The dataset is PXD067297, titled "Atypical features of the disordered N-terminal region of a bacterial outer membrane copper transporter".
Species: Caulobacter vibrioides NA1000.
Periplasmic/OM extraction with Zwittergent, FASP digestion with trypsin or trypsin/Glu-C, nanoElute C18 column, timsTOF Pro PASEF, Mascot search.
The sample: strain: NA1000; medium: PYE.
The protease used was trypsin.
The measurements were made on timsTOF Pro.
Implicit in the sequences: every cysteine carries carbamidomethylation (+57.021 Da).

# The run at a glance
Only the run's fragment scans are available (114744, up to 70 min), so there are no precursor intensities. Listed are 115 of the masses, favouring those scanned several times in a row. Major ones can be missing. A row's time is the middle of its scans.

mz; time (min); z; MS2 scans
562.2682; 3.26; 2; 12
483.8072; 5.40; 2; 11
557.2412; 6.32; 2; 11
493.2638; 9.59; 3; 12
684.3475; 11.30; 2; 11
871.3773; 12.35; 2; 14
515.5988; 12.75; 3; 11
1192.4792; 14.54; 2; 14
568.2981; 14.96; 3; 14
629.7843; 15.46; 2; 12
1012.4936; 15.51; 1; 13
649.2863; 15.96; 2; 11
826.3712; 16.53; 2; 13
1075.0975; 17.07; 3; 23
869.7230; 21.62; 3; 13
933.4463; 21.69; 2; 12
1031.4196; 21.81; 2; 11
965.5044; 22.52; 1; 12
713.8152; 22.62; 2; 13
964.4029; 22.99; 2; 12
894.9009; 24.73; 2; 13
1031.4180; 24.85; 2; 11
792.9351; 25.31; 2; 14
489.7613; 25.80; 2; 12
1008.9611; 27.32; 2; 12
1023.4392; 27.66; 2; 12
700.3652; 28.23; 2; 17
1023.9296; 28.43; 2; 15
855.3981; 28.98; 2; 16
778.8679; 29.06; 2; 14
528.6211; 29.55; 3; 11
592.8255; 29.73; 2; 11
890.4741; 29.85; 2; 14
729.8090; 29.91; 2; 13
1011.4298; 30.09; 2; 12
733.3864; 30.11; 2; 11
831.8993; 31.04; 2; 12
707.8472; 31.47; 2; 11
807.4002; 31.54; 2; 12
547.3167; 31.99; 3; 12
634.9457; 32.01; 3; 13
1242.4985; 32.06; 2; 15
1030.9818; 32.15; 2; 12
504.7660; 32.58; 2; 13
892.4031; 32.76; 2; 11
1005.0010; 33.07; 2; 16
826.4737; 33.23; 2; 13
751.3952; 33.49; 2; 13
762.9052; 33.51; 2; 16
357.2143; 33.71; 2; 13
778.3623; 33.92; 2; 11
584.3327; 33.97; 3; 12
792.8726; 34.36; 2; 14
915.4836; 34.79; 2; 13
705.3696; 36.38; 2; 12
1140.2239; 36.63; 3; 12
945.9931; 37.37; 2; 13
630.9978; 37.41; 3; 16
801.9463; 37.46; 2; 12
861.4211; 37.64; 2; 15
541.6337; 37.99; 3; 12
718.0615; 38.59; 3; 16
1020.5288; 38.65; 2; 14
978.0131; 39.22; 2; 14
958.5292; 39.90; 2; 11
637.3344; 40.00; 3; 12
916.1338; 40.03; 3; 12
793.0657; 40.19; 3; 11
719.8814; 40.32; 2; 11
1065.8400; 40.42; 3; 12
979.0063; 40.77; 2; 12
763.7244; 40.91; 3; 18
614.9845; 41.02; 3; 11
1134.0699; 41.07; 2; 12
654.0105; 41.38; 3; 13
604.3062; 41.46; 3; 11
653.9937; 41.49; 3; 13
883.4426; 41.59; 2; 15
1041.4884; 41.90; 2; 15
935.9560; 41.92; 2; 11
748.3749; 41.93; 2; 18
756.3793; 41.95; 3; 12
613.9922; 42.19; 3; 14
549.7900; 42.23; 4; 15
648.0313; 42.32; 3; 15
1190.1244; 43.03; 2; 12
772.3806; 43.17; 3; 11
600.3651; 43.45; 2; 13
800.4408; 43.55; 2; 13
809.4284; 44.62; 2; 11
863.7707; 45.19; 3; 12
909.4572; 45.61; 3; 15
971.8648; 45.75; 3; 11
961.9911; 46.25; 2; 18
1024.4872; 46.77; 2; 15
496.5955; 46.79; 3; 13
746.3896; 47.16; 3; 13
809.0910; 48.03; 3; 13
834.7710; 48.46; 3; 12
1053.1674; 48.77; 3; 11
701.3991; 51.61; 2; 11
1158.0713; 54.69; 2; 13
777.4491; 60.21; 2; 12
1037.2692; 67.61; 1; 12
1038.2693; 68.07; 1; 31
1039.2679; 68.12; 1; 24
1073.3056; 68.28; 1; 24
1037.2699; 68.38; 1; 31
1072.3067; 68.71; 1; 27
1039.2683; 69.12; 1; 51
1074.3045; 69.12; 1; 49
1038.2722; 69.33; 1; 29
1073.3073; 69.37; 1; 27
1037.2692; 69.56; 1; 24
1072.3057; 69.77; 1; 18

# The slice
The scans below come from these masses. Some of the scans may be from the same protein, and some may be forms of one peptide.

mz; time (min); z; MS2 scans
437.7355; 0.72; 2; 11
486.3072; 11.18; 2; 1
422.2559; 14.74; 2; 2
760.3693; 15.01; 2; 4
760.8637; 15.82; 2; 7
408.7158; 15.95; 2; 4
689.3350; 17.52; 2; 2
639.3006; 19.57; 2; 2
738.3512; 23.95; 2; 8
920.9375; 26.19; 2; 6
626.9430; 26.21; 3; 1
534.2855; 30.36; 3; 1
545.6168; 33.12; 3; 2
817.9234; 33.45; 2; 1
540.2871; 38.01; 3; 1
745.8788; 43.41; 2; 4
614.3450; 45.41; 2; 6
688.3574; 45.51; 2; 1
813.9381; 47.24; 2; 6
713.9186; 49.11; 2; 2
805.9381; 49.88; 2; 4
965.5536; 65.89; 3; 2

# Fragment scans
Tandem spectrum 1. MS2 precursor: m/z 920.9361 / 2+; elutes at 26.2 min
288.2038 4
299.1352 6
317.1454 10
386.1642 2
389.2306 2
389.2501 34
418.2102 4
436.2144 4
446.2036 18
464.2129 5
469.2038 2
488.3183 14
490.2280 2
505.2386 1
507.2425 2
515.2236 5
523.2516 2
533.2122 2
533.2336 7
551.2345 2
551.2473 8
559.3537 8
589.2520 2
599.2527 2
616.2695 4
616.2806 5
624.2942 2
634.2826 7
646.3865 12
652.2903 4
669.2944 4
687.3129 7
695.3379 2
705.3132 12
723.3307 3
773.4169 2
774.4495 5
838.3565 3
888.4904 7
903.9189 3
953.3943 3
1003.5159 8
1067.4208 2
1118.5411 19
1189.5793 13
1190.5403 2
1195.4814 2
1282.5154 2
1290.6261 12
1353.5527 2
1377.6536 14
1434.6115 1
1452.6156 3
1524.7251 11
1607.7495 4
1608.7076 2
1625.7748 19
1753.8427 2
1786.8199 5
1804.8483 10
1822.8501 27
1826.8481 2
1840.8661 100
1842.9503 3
What each peak is: 288.20 (y2 +IR), 389.25 (y3 +T), 488.32 (y4 +V), 559.35 (y5 +A), 646.39 (y6 +S), 774.45 (y7 +Q), 888.49 (y8 +N), 1003.52 (y9 +D), 1118.54 (y10 +D), 1189.58 (y11 +A), 1290.63 (y12 +T), 1377.65 (y13 +S), 1524.73 (y14 +F), 1625.77 (y15 +T), 1753.84 (y16 +Q), 317.15 (b3 +SQT), 464.21 (b4 +F), 551.25 (b5 +S), 652.29 (b6 +T), 723.33 (b7 +A), 838.36 (b8 +D), 1067.42 (b10 +DN), 1195.48 (b11 +Q), 1282.52 (b12 +S), 1353.55 (b13 +A), 1452.62 (b14 +V), 1607.75 (y15-H2O), 299.14 (b3-H2O), 446.20 (b4-H2O), 533.23 (b5-H2O), 634.28 (b6-H2O), 705.31 (b7-H2O), 1434.61 (b14-H2O), 523.25 (a5), 624.29 (a6), 695.34 (a7), 1840.87 (prec)
Hits:
- SQTFSTADDNQSAVTIR	confident
Protein: Chaperone protein DnaK (dnaK, P20442)

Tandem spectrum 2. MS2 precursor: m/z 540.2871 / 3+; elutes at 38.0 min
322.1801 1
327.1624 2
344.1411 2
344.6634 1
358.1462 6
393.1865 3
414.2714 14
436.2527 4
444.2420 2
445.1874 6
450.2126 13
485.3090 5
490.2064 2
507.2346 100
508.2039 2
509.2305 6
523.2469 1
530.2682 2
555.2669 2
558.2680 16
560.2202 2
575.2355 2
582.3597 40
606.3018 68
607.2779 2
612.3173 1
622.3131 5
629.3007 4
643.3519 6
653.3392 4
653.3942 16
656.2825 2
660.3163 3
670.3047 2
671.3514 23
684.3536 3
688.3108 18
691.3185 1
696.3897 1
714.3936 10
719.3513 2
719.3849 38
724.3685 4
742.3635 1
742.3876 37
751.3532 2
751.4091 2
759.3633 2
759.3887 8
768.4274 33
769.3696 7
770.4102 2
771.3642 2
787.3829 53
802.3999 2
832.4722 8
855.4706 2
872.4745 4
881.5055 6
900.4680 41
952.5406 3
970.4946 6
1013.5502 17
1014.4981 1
What each peak is: 393.19 (y3 +MSR), 450.21 (y4 +G), 507.23 (y5 +G), 606.30 (y6 +V), 719.38 (y7 +L), 832.47 (y8 +I), 444.24 (b4), 688.31 (b6 +DE), 344.66 (b6++), 787.38 (b7 +V), 900.47 (b8 +I), 1013.55 (b9 +L), 490.21 (y5-NH3), 670.30 (b6-H2O), 769.37 (b7-H2O), 660.32 (a6), 759.39 (a7), 872.47 (a8)
Hits:
- KSDIDEVILVGGMSR	confident
Protein: Chaperone protein DnaK (dnaK, P20442)

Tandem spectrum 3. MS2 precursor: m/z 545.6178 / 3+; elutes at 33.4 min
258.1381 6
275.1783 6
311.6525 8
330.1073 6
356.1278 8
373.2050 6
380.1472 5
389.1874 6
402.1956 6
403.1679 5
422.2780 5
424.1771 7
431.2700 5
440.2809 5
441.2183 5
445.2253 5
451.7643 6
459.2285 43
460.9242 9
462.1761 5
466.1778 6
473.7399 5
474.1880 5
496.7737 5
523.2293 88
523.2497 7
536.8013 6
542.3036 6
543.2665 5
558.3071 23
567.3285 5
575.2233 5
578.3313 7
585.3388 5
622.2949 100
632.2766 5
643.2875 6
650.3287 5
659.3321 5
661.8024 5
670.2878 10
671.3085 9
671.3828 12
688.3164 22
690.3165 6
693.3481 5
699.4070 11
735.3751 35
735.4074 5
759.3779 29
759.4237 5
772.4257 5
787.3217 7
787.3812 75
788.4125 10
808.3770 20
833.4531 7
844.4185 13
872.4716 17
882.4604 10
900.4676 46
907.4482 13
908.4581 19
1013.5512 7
Compared with scan 2, this peptide measures about 15.99 Da heavier. Recurring here: that scan's b6, b7, b8 and b9. Moved by the same mass: that scan's y5 to 523.23, y6 to 622.29, y7 to 735.38.
What each peak is: 523.23 (y5), 622.29 (y6 +V), 311.65 (y6++), 735.38 (y7 +L), 688.32 (b6), 787.38 (b7 +V), 900.47 (b8 +I), 1013.55 (b9 +L), 459.23 (y5-CH4SO), 671.38 (y7-CH4SO), 882.46 (b8-H2O), 872.47 (a8)
Hits:
- KSDIDEVILVGGM[Oxidation]SR	probable
Protein: Chaperone protein DnaK (dnaK, P20442)

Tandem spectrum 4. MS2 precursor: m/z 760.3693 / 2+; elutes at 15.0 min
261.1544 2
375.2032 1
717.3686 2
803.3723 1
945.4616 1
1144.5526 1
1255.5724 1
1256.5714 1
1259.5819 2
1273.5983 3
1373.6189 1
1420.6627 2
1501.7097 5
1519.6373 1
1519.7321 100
What each peak is: 261.15 (y2 +NK), 803.37 (y7), 1273.60 (y11), 1420.66 (y12 +F), 375.20 (b3 +VFQ), 717.37 (b6 +GER), 945.46 (b8 +PM), 1144.55 (b10 +AQ), 1259.58 (b11 +D), 1373.62 (b12 +N), 1256.57 (y11-NH3), 1519.73 (prec)
Hits:
- VFQGERPMAQDNK	probable
Protein: Chaperone protein DnaK (dnaK, P20442)

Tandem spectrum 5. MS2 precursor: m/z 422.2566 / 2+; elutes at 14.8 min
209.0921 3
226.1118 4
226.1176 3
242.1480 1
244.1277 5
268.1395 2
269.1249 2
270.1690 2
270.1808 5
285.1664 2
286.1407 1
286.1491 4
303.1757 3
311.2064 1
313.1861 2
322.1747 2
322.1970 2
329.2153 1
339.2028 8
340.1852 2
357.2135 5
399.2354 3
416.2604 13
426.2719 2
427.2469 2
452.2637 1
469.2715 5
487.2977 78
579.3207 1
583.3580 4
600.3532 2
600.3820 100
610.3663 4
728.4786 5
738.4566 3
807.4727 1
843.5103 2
What each peak is: 303.18 (y2 +QR), 416.26 (y3 +L), 487.30 (y4 +A), 600.38 (y5 +L), 728.48 (y6 +K), 244.13 (b2 +DK), 357.21 (b3 +L), 285.17 (y2-H2O), 286.15 (y2-NH3), 399.24 (y3-NH3), 583.36 (y5-NH3), 226.12 (b2-H2O), 339.20 (b3-H2O), 340.19 (b3-NH3), 329.22 (a3), 242.15 (internal LQ), 313.19 (internal ALQ), 426.27 (internal LALQ)
Hits:
- DKLALQR	confident
Protein: Chaperone protein DnaK (dnaK, P20442)

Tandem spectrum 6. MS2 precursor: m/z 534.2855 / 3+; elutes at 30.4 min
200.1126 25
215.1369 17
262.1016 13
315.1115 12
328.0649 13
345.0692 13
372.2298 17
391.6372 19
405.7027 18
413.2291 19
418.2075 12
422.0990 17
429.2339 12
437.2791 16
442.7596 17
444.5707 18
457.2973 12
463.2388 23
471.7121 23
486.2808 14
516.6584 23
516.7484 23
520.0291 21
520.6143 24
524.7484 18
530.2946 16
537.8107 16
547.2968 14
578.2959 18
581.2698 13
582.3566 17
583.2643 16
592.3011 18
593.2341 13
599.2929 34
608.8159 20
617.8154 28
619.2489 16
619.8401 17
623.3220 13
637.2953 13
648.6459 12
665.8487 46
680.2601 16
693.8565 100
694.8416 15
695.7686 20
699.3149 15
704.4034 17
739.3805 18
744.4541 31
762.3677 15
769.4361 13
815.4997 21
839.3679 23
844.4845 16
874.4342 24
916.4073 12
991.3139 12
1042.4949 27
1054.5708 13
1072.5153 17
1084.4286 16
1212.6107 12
What each peak is: 744.45 (y7), 815.50 (y8 +A), 693.86 (y13++), 215.14 (b2 +TI), 1054.57 (y10-H2O), 839.37 (b8-H2O)
Hits:
- TIGPCEQALKDAGLK	possible
Protein: Chaperone protein DnaK (dnaK, P20442), if the peptide is right

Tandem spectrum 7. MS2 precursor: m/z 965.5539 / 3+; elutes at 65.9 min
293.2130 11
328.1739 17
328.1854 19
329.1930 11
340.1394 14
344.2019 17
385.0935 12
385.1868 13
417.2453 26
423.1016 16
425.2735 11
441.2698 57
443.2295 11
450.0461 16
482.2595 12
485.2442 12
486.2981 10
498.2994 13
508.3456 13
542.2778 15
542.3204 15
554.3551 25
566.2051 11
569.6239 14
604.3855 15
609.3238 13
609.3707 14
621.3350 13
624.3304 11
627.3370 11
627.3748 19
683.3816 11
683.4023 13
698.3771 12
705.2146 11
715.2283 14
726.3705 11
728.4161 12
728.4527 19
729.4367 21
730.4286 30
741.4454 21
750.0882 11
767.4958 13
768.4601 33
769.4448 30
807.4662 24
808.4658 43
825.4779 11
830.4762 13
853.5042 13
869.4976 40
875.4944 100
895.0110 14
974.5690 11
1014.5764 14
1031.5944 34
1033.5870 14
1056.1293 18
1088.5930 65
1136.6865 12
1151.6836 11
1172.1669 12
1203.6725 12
What each peak is: 417.25 (y3 +IER), 627.37 (y5 +PL), 728.42 (y6 +T), 875.49 (y7 +F), 974.57 (y8 +V), 1031.59 (y9 +G), 1088.59 (y10 +G), 328.19 (b3 +DVL), 441.27 (b4 +L), 554.36 (b5 +L), 768.46 (b7 +DV), 869.50 (b8 +T), 609.37 (y5-H2O), 1014.58 (y9-NH3), 425.27 (internal PLTL)
Hits:
- DVLLLDVTPLTLGIETLGGVFTPLIER	probable
Protein: Chaperone protein DnaK (dnaK, P20442)

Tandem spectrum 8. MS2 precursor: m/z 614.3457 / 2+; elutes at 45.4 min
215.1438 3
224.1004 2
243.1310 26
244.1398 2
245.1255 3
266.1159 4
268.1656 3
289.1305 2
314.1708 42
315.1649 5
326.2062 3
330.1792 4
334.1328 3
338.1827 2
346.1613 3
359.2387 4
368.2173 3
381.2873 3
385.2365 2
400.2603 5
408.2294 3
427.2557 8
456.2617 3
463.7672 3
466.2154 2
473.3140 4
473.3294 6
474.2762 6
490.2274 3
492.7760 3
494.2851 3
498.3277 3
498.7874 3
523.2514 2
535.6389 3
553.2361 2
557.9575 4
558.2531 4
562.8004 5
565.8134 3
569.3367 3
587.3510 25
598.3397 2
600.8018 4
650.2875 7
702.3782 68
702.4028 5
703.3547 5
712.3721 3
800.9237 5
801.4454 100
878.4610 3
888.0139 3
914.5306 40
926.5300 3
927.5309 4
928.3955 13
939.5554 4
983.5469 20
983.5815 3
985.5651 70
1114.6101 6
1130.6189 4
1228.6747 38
What each peak is: 359.24 (y3 +IAR), 587.35 (y5 +DL), 702.38 (y6 +D), 801.45 (y7 +V), 914.53 (y8 +L), 985.57 (y9 +A), 1114.61 (y10 +E), 243.13 (b2 +LE), 314.17 (b3 +A), 427.26 (b4 +L), 569.34 (y5-H2O)
Hits:
- LEALVDDLIAR	probable
Protein: Chaperone protein DnaK (dnaK, P20442)

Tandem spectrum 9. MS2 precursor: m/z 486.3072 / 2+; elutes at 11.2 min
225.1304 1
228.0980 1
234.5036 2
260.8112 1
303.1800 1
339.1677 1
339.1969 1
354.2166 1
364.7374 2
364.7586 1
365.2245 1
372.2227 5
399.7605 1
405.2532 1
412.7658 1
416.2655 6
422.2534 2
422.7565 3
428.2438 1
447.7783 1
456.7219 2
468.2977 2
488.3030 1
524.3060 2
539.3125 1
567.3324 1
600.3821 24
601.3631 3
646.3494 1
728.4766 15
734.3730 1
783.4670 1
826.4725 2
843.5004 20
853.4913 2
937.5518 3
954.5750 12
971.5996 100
Compared with scan 5, the neutral mass is about 128.10 Da heavier. The peaks in common include scan 5's y2, y3, y5 and y6. Shifted by that mass: scan 5's b2 to 372.22 (b3 here).
What each peak is: 303.18 (y2 +QR), 416.27 (y3 +L), 600.38 (y5 +LA), 728.48 (y6 +K), 364.74 (y6++), 843.50 (y7 +D), 422.25 (y7++), 372.22 (b3 +KDK), 826.47 (y7-NH3), 354.22 (b3-H2O), 539.31 (b5-NH3), 971.60 (prec)
Hits:
- KDKLALQR	probable
Protein: Chaperone protein DnaK (dnaK, P20442)

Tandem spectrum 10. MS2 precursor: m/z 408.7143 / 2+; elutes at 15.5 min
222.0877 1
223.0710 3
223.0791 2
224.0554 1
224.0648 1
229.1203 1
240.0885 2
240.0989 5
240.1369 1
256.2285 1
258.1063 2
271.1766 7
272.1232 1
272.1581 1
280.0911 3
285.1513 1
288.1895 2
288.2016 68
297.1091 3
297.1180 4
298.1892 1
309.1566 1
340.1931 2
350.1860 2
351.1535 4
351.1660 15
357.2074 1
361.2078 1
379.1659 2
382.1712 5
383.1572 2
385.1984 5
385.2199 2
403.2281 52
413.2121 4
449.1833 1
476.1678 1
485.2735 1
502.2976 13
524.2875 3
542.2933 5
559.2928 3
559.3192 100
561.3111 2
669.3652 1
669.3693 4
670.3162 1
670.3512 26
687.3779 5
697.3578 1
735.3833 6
What each peak is: 288.20 (y2 +LR), 403.23 (y3 +D), 502.30 (y4 +V), 559.32 (y5 +G), 687.38 (y6 +Q), 258.11 (b2 +EQ), 271.18 (y2-NH3), 385.22 (y3-H2O), 485.27 (y4-NH3), 542.29 (y5-NH3), 669.37 (y6-H2O), 670.35 (y6-NH3), 240.10 (b2-H2O), 297.12 (b3-H2O), 272.12 (internal GVD)
Hits:
- EQGVDLR	confident
Protein: Chaperone protein DnaK (dnaK, P20442)

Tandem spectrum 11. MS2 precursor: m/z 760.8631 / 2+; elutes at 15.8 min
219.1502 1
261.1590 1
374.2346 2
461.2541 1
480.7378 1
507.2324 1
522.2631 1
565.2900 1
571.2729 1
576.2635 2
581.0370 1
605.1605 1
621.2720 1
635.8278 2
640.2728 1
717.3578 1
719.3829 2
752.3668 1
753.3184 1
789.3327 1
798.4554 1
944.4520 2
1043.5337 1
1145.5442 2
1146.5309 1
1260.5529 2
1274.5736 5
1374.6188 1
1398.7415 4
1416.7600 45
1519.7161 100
Relative to scan 4, this peptide measures about 0.99 Da heavier. Shared peaks include scan 4's b6 and y2. Moved by the same mass: that scan's b10 to 1145.54, b11 to 1260.55, b12 to 1374.62, y11 to 1274.57.
What each peak is: 261.16 (y2 +NK), 576.26 (y5 +AQ[Deamidated]D), 480.74 (y8++ +RPM), 1146.53 (y10 +GE), 1274.57 (y11 +Q), 717.36 (b6), 1145.54 (b10), 1260.55 (b11 +D), 1374.62 (b12 +N), 219.15 (a2)
Hits:
- VFQGERPMAQ[Deamidated]DNK	probable
Protein: Chaperone protein DnaK (dnaK, P20442)

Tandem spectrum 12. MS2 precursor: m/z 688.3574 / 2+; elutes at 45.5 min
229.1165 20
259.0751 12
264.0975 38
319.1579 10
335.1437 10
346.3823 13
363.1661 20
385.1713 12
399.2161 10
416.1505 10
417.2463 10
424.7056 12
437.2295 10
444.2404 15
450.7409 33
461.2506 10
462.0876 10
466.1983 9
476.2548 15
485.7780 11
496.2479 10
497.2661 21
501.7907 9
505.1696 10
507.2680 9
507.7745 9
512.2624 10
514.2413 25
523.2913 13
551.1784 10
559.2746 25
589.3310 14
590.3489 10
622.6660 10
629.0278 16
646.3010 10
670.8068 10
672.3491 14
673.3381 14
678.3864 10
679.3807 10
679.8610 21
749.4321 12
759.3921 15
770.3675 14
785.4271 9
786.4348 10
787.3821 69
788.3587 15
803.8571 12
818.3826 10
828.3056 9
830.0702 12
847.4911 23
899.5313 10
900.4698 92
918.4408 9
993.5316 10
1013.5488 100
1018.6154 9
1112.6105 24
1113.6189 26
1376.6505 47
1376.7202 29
Compared with scan 2, the neutral mass is about 243.14 Da lighter. The peaks in common include that scan's b4, b7, b8 and b9. Shifted by that mass: scan 2's y5 to 264.10 (y3 here), y6 to 363.17 (y4 here), y7 to 476.25 (y5 here), y8 to 589.33 (y6 here).
What each peak is: 264.10 (y3 +GGM), 363.17 (y4 +V), 476.25 (y5 +L), 589.33 (y6 +I), 444.24 (b4), 559.27 (b5 +D), 787.38 (b7 +EV), 900.47 (b8 +I), 450.74 (b8++), 1013.55 (b9 +L), 1112.61 (b10 +V), 770.37 (b7-NH3), 1113.62 (b10 isotope)
Hits:
- KSDIDEVILVGGM	confident
Protein: Chaperone protein DnaK (dnaK, P20442)

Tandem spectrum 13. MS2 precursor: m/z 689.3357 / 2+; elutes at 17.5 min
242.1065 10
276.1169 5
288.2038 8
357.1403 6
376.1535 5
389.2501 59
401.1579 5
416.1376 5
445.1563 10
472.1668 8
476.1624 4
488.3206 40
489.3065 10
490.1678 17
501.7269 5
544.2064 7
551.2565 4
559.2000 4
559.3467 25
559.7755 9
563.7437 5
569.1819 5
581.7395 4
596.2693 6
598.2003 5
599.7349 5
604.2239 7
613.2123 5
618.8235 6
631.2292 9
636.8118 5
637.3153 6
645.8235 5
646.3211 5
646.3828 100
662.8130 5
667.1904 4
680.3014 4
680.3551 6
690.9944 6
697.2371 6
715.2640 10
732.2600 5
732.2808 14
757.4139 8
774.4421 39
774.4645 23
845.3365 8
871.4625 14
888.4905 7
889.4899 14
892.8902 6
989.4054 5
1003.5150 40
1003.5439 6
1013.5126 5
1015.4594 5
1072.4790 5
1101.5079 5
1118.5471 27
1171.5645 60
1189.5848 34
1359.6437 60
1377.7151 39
Compared with scan 1, the neutral mass is about 463.20 Da lighter. The peaks in common include that scan's y3, y4, y6, y7, y8, y9, y10 and y11. Shifted by that mass: that scan's b10 to 604.22 (b6 here), b11 to 732.28 (b7 here), b14 to 989.41 (b10 here).
What each peak is: 288.20 (y2 +IR), 389.25 (y3 +T), 488.32 (y4 +V), 646.38 (y6 +SA), 774.44 (y7 +Q), 888.49 (y8 +N), 1003.52 (y9 +D), 1118.55 (y10 +D), 559.78 (y10++), 1189.58 (y11 +A), 645.82 (y12++ +T), 604.22 (b6), 732.28 (b7 +Q), 989.41 (b10 +SAV), 757.41 (y7-NH3), 871.46 (y8-NH3), 1101.51 (y10-NH3), 551.26 (y10-NH3++), 1171.56 (y11-H2O), 636.81 (y12-H2O++), 637.32 (y12-NH3++), 357.14 (b4-H2O), 472.17 (b5-H2O), 715.26 (b7-NH3), 646.32 (y12++ isotope)
Hits:
- STADDNQSAVTIR	confident
Protein: Chaperone protein DnaK (dnaK, P20442)

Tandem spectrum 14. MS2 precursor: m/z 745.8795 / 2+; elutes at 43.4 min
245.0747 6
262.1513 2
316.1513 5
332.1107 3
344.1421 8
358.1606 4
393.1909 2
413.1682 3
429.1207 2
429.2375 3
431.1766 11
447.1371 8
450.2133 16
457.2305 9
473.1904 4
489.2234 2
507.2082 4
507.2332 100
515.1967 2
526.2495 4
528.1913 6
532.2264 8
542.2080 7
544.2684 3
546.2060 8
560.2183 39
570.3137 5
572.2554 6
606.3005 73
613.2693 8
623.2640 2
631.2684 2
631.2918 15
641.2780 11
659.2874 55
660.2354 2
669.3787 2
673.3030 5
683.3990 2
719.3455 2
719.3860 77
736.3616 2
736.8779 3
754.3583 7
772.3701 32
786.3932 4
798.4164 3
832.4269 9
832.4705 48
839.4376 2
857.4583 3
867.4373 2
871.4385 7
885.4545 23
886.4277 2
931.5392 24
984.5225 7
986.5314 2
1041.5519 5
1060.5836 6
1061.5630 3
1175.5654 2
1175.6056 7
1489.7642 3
Against scan 2, the neutral mass is about 128.10 Da lighter. The peaks in common include scan 2's y3, y4, y5, y6, y7 and y8. Moved by the same mass: that scan's b4 to 316.15 (b3 here), b6 to 560.22 (b5 here), b7 to 659.29 (b6 here), b8 to 772.37 (b7 here), b9 to 885.45 (b8 here).
What each peak is: 262.15 (y2 +SR), 393.19 (y3 +M), 450.21 (y4 +G), 507.23 (y5 +G), 606.30 (y6 +V), 719.39 (y7 +L), 832.47 (y8 +I), 931.54 (y9 +V), 1060.58 (y10 +E), 1175.61 (y11 +D), 316.15 (b3 +SDI), 431.18 (b4 +D), 560.22 (b5 +E), 659.29 (b6 +V), 772.37 (b7 +I), 885.45 (b8 +L), 984.52 (b9 +V), 1041.55 (b10 +G), 489.22 (y5-H2O), 413.17 (b4-H2O), 542.21 (b5-H2O), 641.28 (b6-H2O), 754.36 (b7-H2O), 867.44 (b8-H2O), 532.23 (a5), 631.29 (a6), 857.46 (a8), 736.88 (prec-H2O++), 245.07 (internal DE), 344.14 (internal DID), 358.16 (internal IDE), 457.23 (internal IDEV), 473.19 (internal DIDE)
Hits:
- SDIDEVILVGGMSR	confident
Protein: Chaperone protein DnaK (dnaK, P20442)

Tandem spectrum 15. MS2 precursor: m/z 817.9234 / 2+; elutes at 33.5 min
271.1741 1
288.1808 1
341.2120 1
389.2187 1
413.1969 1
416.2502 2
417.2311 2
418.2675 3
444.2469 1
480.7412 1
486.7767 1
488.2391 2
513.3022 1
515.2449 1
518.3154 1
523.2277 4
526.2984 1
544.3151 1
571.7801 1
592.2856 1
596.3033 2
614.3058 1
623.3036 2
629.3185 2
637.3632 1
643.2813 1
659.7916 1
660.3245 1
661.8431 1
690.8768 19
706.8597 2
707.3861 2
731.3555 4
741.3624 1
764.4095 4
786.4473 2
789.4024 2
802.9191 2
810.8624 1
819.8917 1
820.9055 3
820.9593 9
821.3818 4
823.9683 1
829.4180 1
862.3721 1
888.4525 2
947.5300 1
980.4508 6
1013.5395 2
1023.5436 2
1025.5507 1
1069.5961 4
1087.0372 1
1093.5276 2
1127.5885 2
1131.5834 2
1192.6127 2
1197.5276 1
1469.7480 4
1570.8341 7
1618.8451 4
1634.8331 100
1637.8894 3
Against scan 2, this peptide measures about 15.99 Da heavier. Shared peaks include that scan's b4 and b9. Moved by the same mass: scan 2's y5 to 523.23.
What each peak is: 523.23 (y5), 947.53 (y9), 596.30 (y11++ +DE), 444.25 (b4), 1013.54 (b9), 416.25 (a4), 1634.83 (prec)
Hits:
- KSDIDEVILVGGM[Oxidation]SR	probable
Protein: Chaperone protein DnaK (dnaK, P20442)

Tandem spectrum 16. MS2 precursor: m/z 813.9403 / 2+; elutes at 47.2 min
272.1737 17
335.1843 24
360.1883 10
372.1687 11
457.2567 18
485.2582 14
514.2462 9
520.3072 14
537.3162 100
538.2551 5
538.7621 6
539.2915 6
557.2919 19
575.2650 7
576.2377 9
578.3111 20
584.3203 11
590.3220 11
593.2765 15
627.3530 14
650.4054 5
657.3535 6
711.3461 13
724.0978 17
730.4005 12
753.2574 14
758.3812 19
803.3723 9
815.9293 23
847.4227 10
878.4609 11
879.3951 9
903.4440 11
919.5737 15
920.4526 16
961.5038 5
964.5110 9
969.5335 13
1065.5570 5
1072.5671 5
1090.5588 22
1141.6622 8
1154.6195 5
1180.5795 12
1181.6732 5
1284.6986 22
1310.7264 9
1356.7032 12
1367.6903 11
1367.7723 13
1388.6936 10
What each peak is: 272.17 (y2 +PR), 537.32 (y5 +PPA), 650.41 (y6 +I), 919.57 (y9 +LVG), 1181.67 (y11 +FD), 593.28 (b5), 920.45 (b8 +DLV), 1090.56 (b10 +GI), 575.27 (b5-H2O), 803.37 (b7-H2O), 903.44 (b8-NH3), 1072.57 (b10-H2O)
Hits:
- M[Oxidation]LGQFDLVGIPPAPR	confident
Protein: Chaperone protein DnaK (dnaK, P20442)

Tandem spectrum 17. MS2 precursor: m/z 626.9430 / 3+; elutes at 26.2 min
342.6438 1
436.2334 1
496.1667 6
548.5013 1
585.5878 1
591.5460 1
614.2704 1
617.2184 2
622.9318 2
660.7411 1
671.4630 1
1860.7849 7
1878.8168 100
What each peak is: 614.27 (y11++), 436.23 (y8-NH3++), 1878.82 (prec)
Hits:
- SQTFSTADDNQSAVTIR with a calcium ion in place of two protons (+37.947 Da); the site is not settled	possible
Protein: Chaperone protein DnaK (dnaK, P20442), if the peptide is right

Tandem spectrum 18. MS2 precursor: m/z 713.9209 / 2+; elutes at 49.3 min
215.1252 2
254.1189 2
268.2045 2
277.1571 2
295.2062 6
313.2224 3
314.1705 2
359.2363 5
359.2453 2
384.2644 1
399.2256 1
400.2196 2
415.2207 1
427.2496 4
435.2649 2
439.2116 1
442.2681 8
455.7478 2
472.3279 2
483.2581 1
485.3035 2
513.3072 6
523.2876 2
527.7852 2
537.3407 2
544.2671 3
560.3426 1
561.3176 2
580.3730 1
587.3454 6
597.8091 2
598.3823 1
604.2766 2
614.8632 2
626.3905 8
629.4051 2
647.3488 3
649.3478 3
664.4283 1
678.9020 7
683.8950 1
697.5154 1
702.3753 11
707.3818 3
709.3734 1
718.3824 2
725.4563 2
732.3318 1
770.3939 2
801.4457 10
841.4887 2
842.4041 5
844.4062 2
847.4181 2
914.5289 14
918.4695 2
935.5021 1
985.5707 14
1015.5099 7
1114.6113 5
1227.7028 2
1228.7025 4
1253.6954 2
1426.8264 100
Against scan 8, the neutral mass is about 199.15 Da heavier. Recurring here: scan 8's y3, y5, y6, y7, y8, y9 and y10.
What each peak is: 359.24 (y3 +IAR), 472.33 (y4 +L), 587.35 (y5 +D), 702.38 (y6 +D), 801.45 (y7 +V), 914.53 (y8 +L), 985.57 (y9 +A), 1114.61 (y10 +E), 1227.70 (y11 +L), 313.22 (b3 +AKL), 442.27 (b4 +E), 513.31 (b5 +A), 626.39 (b6 +L), 725.46 (b7 +V), 1426.83 (prec), 314.17 (internal LEA), 399.23 (internal ALVD)
Hits:
- AKLEALVDDLIAR	confident
Protein: Chaperone protein DnaK (dnaK, P20442)
Another precursor seems to contribute: YALPAYYIVAPAEASSNLAR [z=3] - 647.35 (y6), 718.38 (y7), 842.40 (b7), 918.47 (y9)

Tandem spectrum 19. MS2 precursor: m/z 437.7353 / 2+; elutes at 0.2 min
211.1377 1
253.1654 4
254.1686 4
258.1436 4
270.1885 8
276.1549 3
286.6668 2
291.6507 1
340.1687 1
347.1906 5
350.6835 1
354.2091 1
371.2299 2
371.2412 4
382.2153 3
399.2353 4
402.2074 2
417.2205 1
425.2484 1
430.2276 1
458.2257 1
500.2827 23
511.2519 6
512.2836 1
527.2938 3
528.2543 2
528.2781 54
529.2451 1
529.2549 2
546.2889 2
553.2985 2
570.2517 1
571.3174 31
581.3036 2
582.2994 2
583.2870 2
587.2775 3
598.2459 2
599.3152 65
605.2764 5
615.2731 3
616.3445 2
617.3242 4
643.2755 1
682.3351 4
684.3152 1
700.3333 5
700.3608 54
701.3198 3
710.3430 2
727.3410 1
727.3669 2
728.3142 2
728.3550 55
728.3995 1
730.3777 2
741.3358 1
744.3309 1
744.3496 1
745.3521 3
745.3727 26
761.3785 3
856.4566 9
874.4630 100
What each peak is: 276.15 (y2 +EK), 347.19 (y3 +A), 605.28 (y5 +EE), 761.38 (y6 +R), 270.19 (b2 +LR), 399.24 (b3 +E), 528.28 (b4 +E), 599.32 (b5 +A), 728.36 (b6 +E), 258.14 (y2-H2O), 458.23 (y4-H2O), 744.35 (y6-NH3), 253.17 (b2-NH3), 511.25 (b4-NH3), 581.30 (b5-H2O), 291.65 (b5-NH3++), 710.34 (b6-H2O), 371.24 (a3), 500.28 (a4), 571.32 (a5), 700.36 (a6), 874.46 (prec)
Hits:
- LREEAEK	probable
Protein: Chaperone protein DnaK (dnaK, P20442)

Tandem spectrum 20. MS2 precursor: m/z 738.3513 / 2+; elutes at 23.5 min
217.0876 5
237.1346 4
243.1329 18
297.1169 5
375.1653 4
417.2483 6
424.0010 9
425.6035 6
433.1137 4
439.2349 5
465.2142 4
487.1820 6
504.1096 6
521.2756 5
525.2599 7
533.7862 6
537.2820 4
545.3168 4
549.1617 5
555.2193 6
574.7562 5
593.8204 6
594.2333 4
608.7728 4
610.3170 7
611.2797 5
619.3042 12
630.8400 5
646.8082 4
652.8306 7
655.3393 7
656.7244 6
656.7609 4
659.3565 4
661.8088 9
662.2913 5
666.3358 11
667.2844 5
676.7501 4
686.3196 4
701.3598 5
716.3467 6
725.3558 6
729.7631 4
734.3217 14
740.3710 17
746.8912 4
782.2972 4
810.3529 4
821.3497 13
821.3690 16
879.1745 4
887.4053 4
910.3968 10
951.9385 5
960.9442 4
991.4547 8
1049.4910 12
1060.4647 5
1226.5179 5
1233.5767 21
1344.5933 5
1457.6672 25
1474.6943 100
What each peak is: 417.25 (y3 +IER), 619.30 (y5 +SD), 734.32 (y6 +D), 821.37 (y7 +S), 991.45 (y9 +GL), 1233.58 (y12 +ANG), 243.13 (b2 +IQ[Deamidated]), 655.34 (b7), 608.77 (y12-NH3++), 1344.59 (y13-H2O), 725.36 (b8-NH3)
Hits:
- IQ[Deamidated]ANGGLSDSDIER	likely
Protein: Chaperone protein DnaK (dnaK, P20442), if the peptide is right

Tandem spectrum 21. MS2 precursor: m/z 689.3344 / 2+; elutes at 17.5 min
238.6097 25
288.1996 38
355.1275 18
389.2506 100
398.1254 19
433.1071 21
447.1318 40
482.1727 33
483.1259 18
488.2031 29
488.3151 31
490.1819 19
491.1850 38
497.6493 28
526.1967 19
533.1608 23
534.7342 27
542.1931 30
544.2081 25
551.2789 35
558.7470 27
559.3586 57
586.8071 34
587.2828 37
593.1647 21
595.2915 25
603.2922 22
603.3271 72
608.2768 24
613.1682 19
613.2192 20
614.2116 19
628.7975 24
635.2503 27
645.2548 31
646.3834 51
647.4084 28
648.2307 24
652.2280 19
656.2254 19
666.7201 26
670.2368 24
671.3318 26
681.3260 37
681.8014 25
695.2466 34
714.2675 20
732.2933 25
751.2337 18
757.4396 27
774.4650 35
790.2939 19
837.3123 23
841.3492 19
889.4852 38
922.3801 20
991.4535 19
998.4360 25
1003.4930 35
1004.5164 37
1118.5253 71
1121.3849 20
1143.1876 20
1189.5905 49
The same precursor as scan 13 and at about the same time. Recurring here: that scan's b7, y2, y3, y4, y6, y10 and y11.
What each peak is: 288.20 (y2 +IR), 389.25 (y3 +T), 488.32 (y4 +V), 559.36 (y5 +A), 646.38 (y6 +S), 1118.53 (y10), 1189.59 (y11 +A), 595.29 (y11++), 490.18 (b5), 732.29 (b7 +NQ), 714.27 (b7-H2O)
Hits:
- STADDNQSAVTIR	confident
Protein: Chaperone protein DnaK (dnaK, P20442)

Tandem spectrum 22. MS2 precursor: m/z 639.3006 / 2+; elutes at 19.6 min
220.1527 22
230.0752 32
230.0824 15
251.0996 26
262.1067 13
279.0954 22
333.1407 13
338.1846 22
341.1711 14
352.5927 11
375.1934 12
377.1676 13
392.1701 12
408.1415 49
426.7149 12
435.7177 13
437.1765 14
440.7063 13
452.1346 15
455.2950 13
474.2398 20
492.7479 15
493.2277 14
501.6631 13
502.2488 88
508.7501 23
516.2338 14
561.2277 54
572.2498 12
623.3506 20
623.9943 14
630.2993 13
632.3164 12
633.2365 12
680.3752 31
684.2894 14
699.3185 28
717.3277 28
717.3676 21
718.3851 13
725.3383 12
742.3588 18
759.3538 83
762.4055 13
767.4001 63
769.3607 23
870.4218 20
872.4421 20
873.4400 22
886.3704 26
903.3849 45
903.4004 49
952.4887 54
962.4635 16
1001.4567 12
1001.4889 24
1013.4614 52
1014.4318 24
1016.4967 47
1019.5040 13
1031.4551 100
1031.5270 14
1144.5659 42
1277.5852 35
Relative to scan 4, the neutral mass is about 242.14 Da lighter. Recurring here: scan 4's b6 and b10. Moved by the same mass: scan 4's y7 to 561.23 (y5 here), y11 to 1031.46 (y9 here).
What each peak is: 262.11 (y2 +QD), 333.14 (y3 +A), 561.23 (y5 +PM), 717.33 (y6 +R), 903.40 (y8 +GE), 1031.46 (y9 +Q), 516.23 (y9++), 717.37 (b6), 1016.50 (b9 +PMA), 508.75 (b9++), 1144.57 (b10 +Q), 699.32 (y6-H2O), 886.37 (y8-NH3), 1013.46 (y9-H2O), 1014.43 (y9-NH3), 630.30 (prec-H2O++)
Hits:
- VFQGERPMAQD	confident
Protein: Chaperone protein DnaK (dnaK, P20442)

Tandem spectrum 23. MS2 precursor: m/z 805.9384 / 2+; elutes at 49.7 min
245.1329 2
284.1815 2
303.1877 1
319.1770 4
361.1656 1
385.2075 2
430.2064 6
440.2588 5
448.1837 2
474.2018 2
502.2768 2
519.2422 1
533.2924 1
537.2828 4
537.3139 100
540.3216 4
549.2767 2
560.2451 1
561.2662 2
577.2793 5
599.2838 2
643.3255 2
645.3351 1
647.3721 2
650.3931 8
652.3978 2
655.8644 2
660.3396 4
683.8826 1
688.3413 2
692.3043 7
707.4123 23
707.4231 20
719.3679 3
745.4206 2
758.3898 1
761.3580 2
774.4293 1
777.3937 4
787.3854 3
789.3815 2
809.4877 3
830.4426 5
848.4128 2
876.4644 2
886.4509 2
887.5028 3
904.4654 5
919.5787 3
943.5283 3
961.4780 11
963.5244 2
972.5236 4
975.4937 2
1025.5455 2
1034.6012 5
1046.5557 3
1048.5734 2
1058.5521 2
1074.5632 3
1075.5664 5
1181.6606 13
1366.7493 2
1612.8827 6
Relative to scan 16, this peptide measures about 16.00 Da lighter. Recurring here: that scan's y5, y6, y9 and y11. Moved by the same mass: that scan's b5 to 577.28, b8 to 904.47, b10 to 1074.56.
What each peak is: 440.26 (y4), 537.31 (y5 +P), 650.39 (y6 +I), 707.42 (y7 +G), 919.58 (y9 +LV), 1034.60 (y10 +D), 1181.66 (y11 +F), 1366.75 (y13 +GQ), 683.88 (y13++), 245.13 (b2 +ML), 430.21 (b4 +GQ), 577.28 (b5 +F), 692.30 (b6 +D), 904.47 (b8 +LV), 961.48 (b9 +G), 1074.56 (b10 +I), 560.25 (b5-NH3), 787.39 (b7-H2O), 886.45 (b8-H2O), 876.46 (a8), 385.21 (internal DLVG), 448.18 (internal GQFD)
Hits:
- MLGQFDLVGIPPAPR	confident
Protein: Chaperone protein DnaK (dnaK, P20442)

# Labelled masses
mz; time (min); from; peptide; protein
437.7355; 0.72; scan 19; LREEAEK; dnaK
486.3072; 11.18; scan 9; KDKLALQR; dnaK
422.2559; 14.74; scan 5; DKLALQR; dnaK
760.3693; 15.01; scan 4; VFQGERPMAQDNK; dnaK
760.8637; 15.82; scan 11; VFQGERPMAQ[Deamidated]DNK; dnaK
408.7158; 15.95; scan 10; EQGVDLR; dnaK
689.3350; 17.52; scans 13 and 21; STADDNQSAVTIR; dnaK
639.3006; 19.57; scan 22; VFQGERPMAQD; dnaK
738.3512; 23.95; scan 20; IQ[Deamidated]ANGGLSDSDIER (uncertain); dnaK, if the peptide is right
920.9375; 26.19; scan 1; SQTFSTADDNQSAVTIR; dnaK
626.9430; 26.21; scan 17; SQTFSTADDNQSAVTIR with a calcium ion in place of two protons (+37.947 Da) (unlocalised) (only a guess); dnaK, if the peptide is right
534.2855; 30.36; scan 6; TIGPCEQALKDAGLK (uncertain); dnaK, if the peptide is right
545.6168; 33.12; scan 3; KSDIDEVILVGGM[Oxidation]SR; dnaK
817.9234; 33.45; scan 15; KSDIDEVILVGGM[Oxidation]SR; dnaK
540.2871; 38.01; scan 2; KSDIDEVILVGGMSR; dnaK
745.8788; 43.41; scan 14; SDIDEVILVGGMSR; dnaK
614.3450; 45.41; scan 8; LEALVDDLIAR; dnaK
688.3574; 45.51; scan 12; KSDIDEVILVGGM; dnaK
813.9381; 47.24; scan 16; M[Oxidation]LGQFDLVGIPPAPR; dnaK
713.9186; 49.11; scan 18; AKLEALVDDLIAR; dnaK
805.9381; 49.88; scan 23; MLGQFDLVGIPPAPR; dnaK
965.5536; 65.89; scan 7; DVLLLDVTPLTLGIETLGGVFTPLIER; dnaK

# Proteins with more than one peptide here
- Scans 1, 2, 3, 4, 5, 7, 8, 9, 10, 11, 12, 13, 14, 15, 16, 18, 19, 21, 22 and 23: 15 peptides of Chaperone protein DnaK (dnaK, P20442). These scans cover residues 242-263, 298-310, 326-340, 383-409 and 418-462 of its 631 residues. Scans 6, 17 and 20 may belong here too.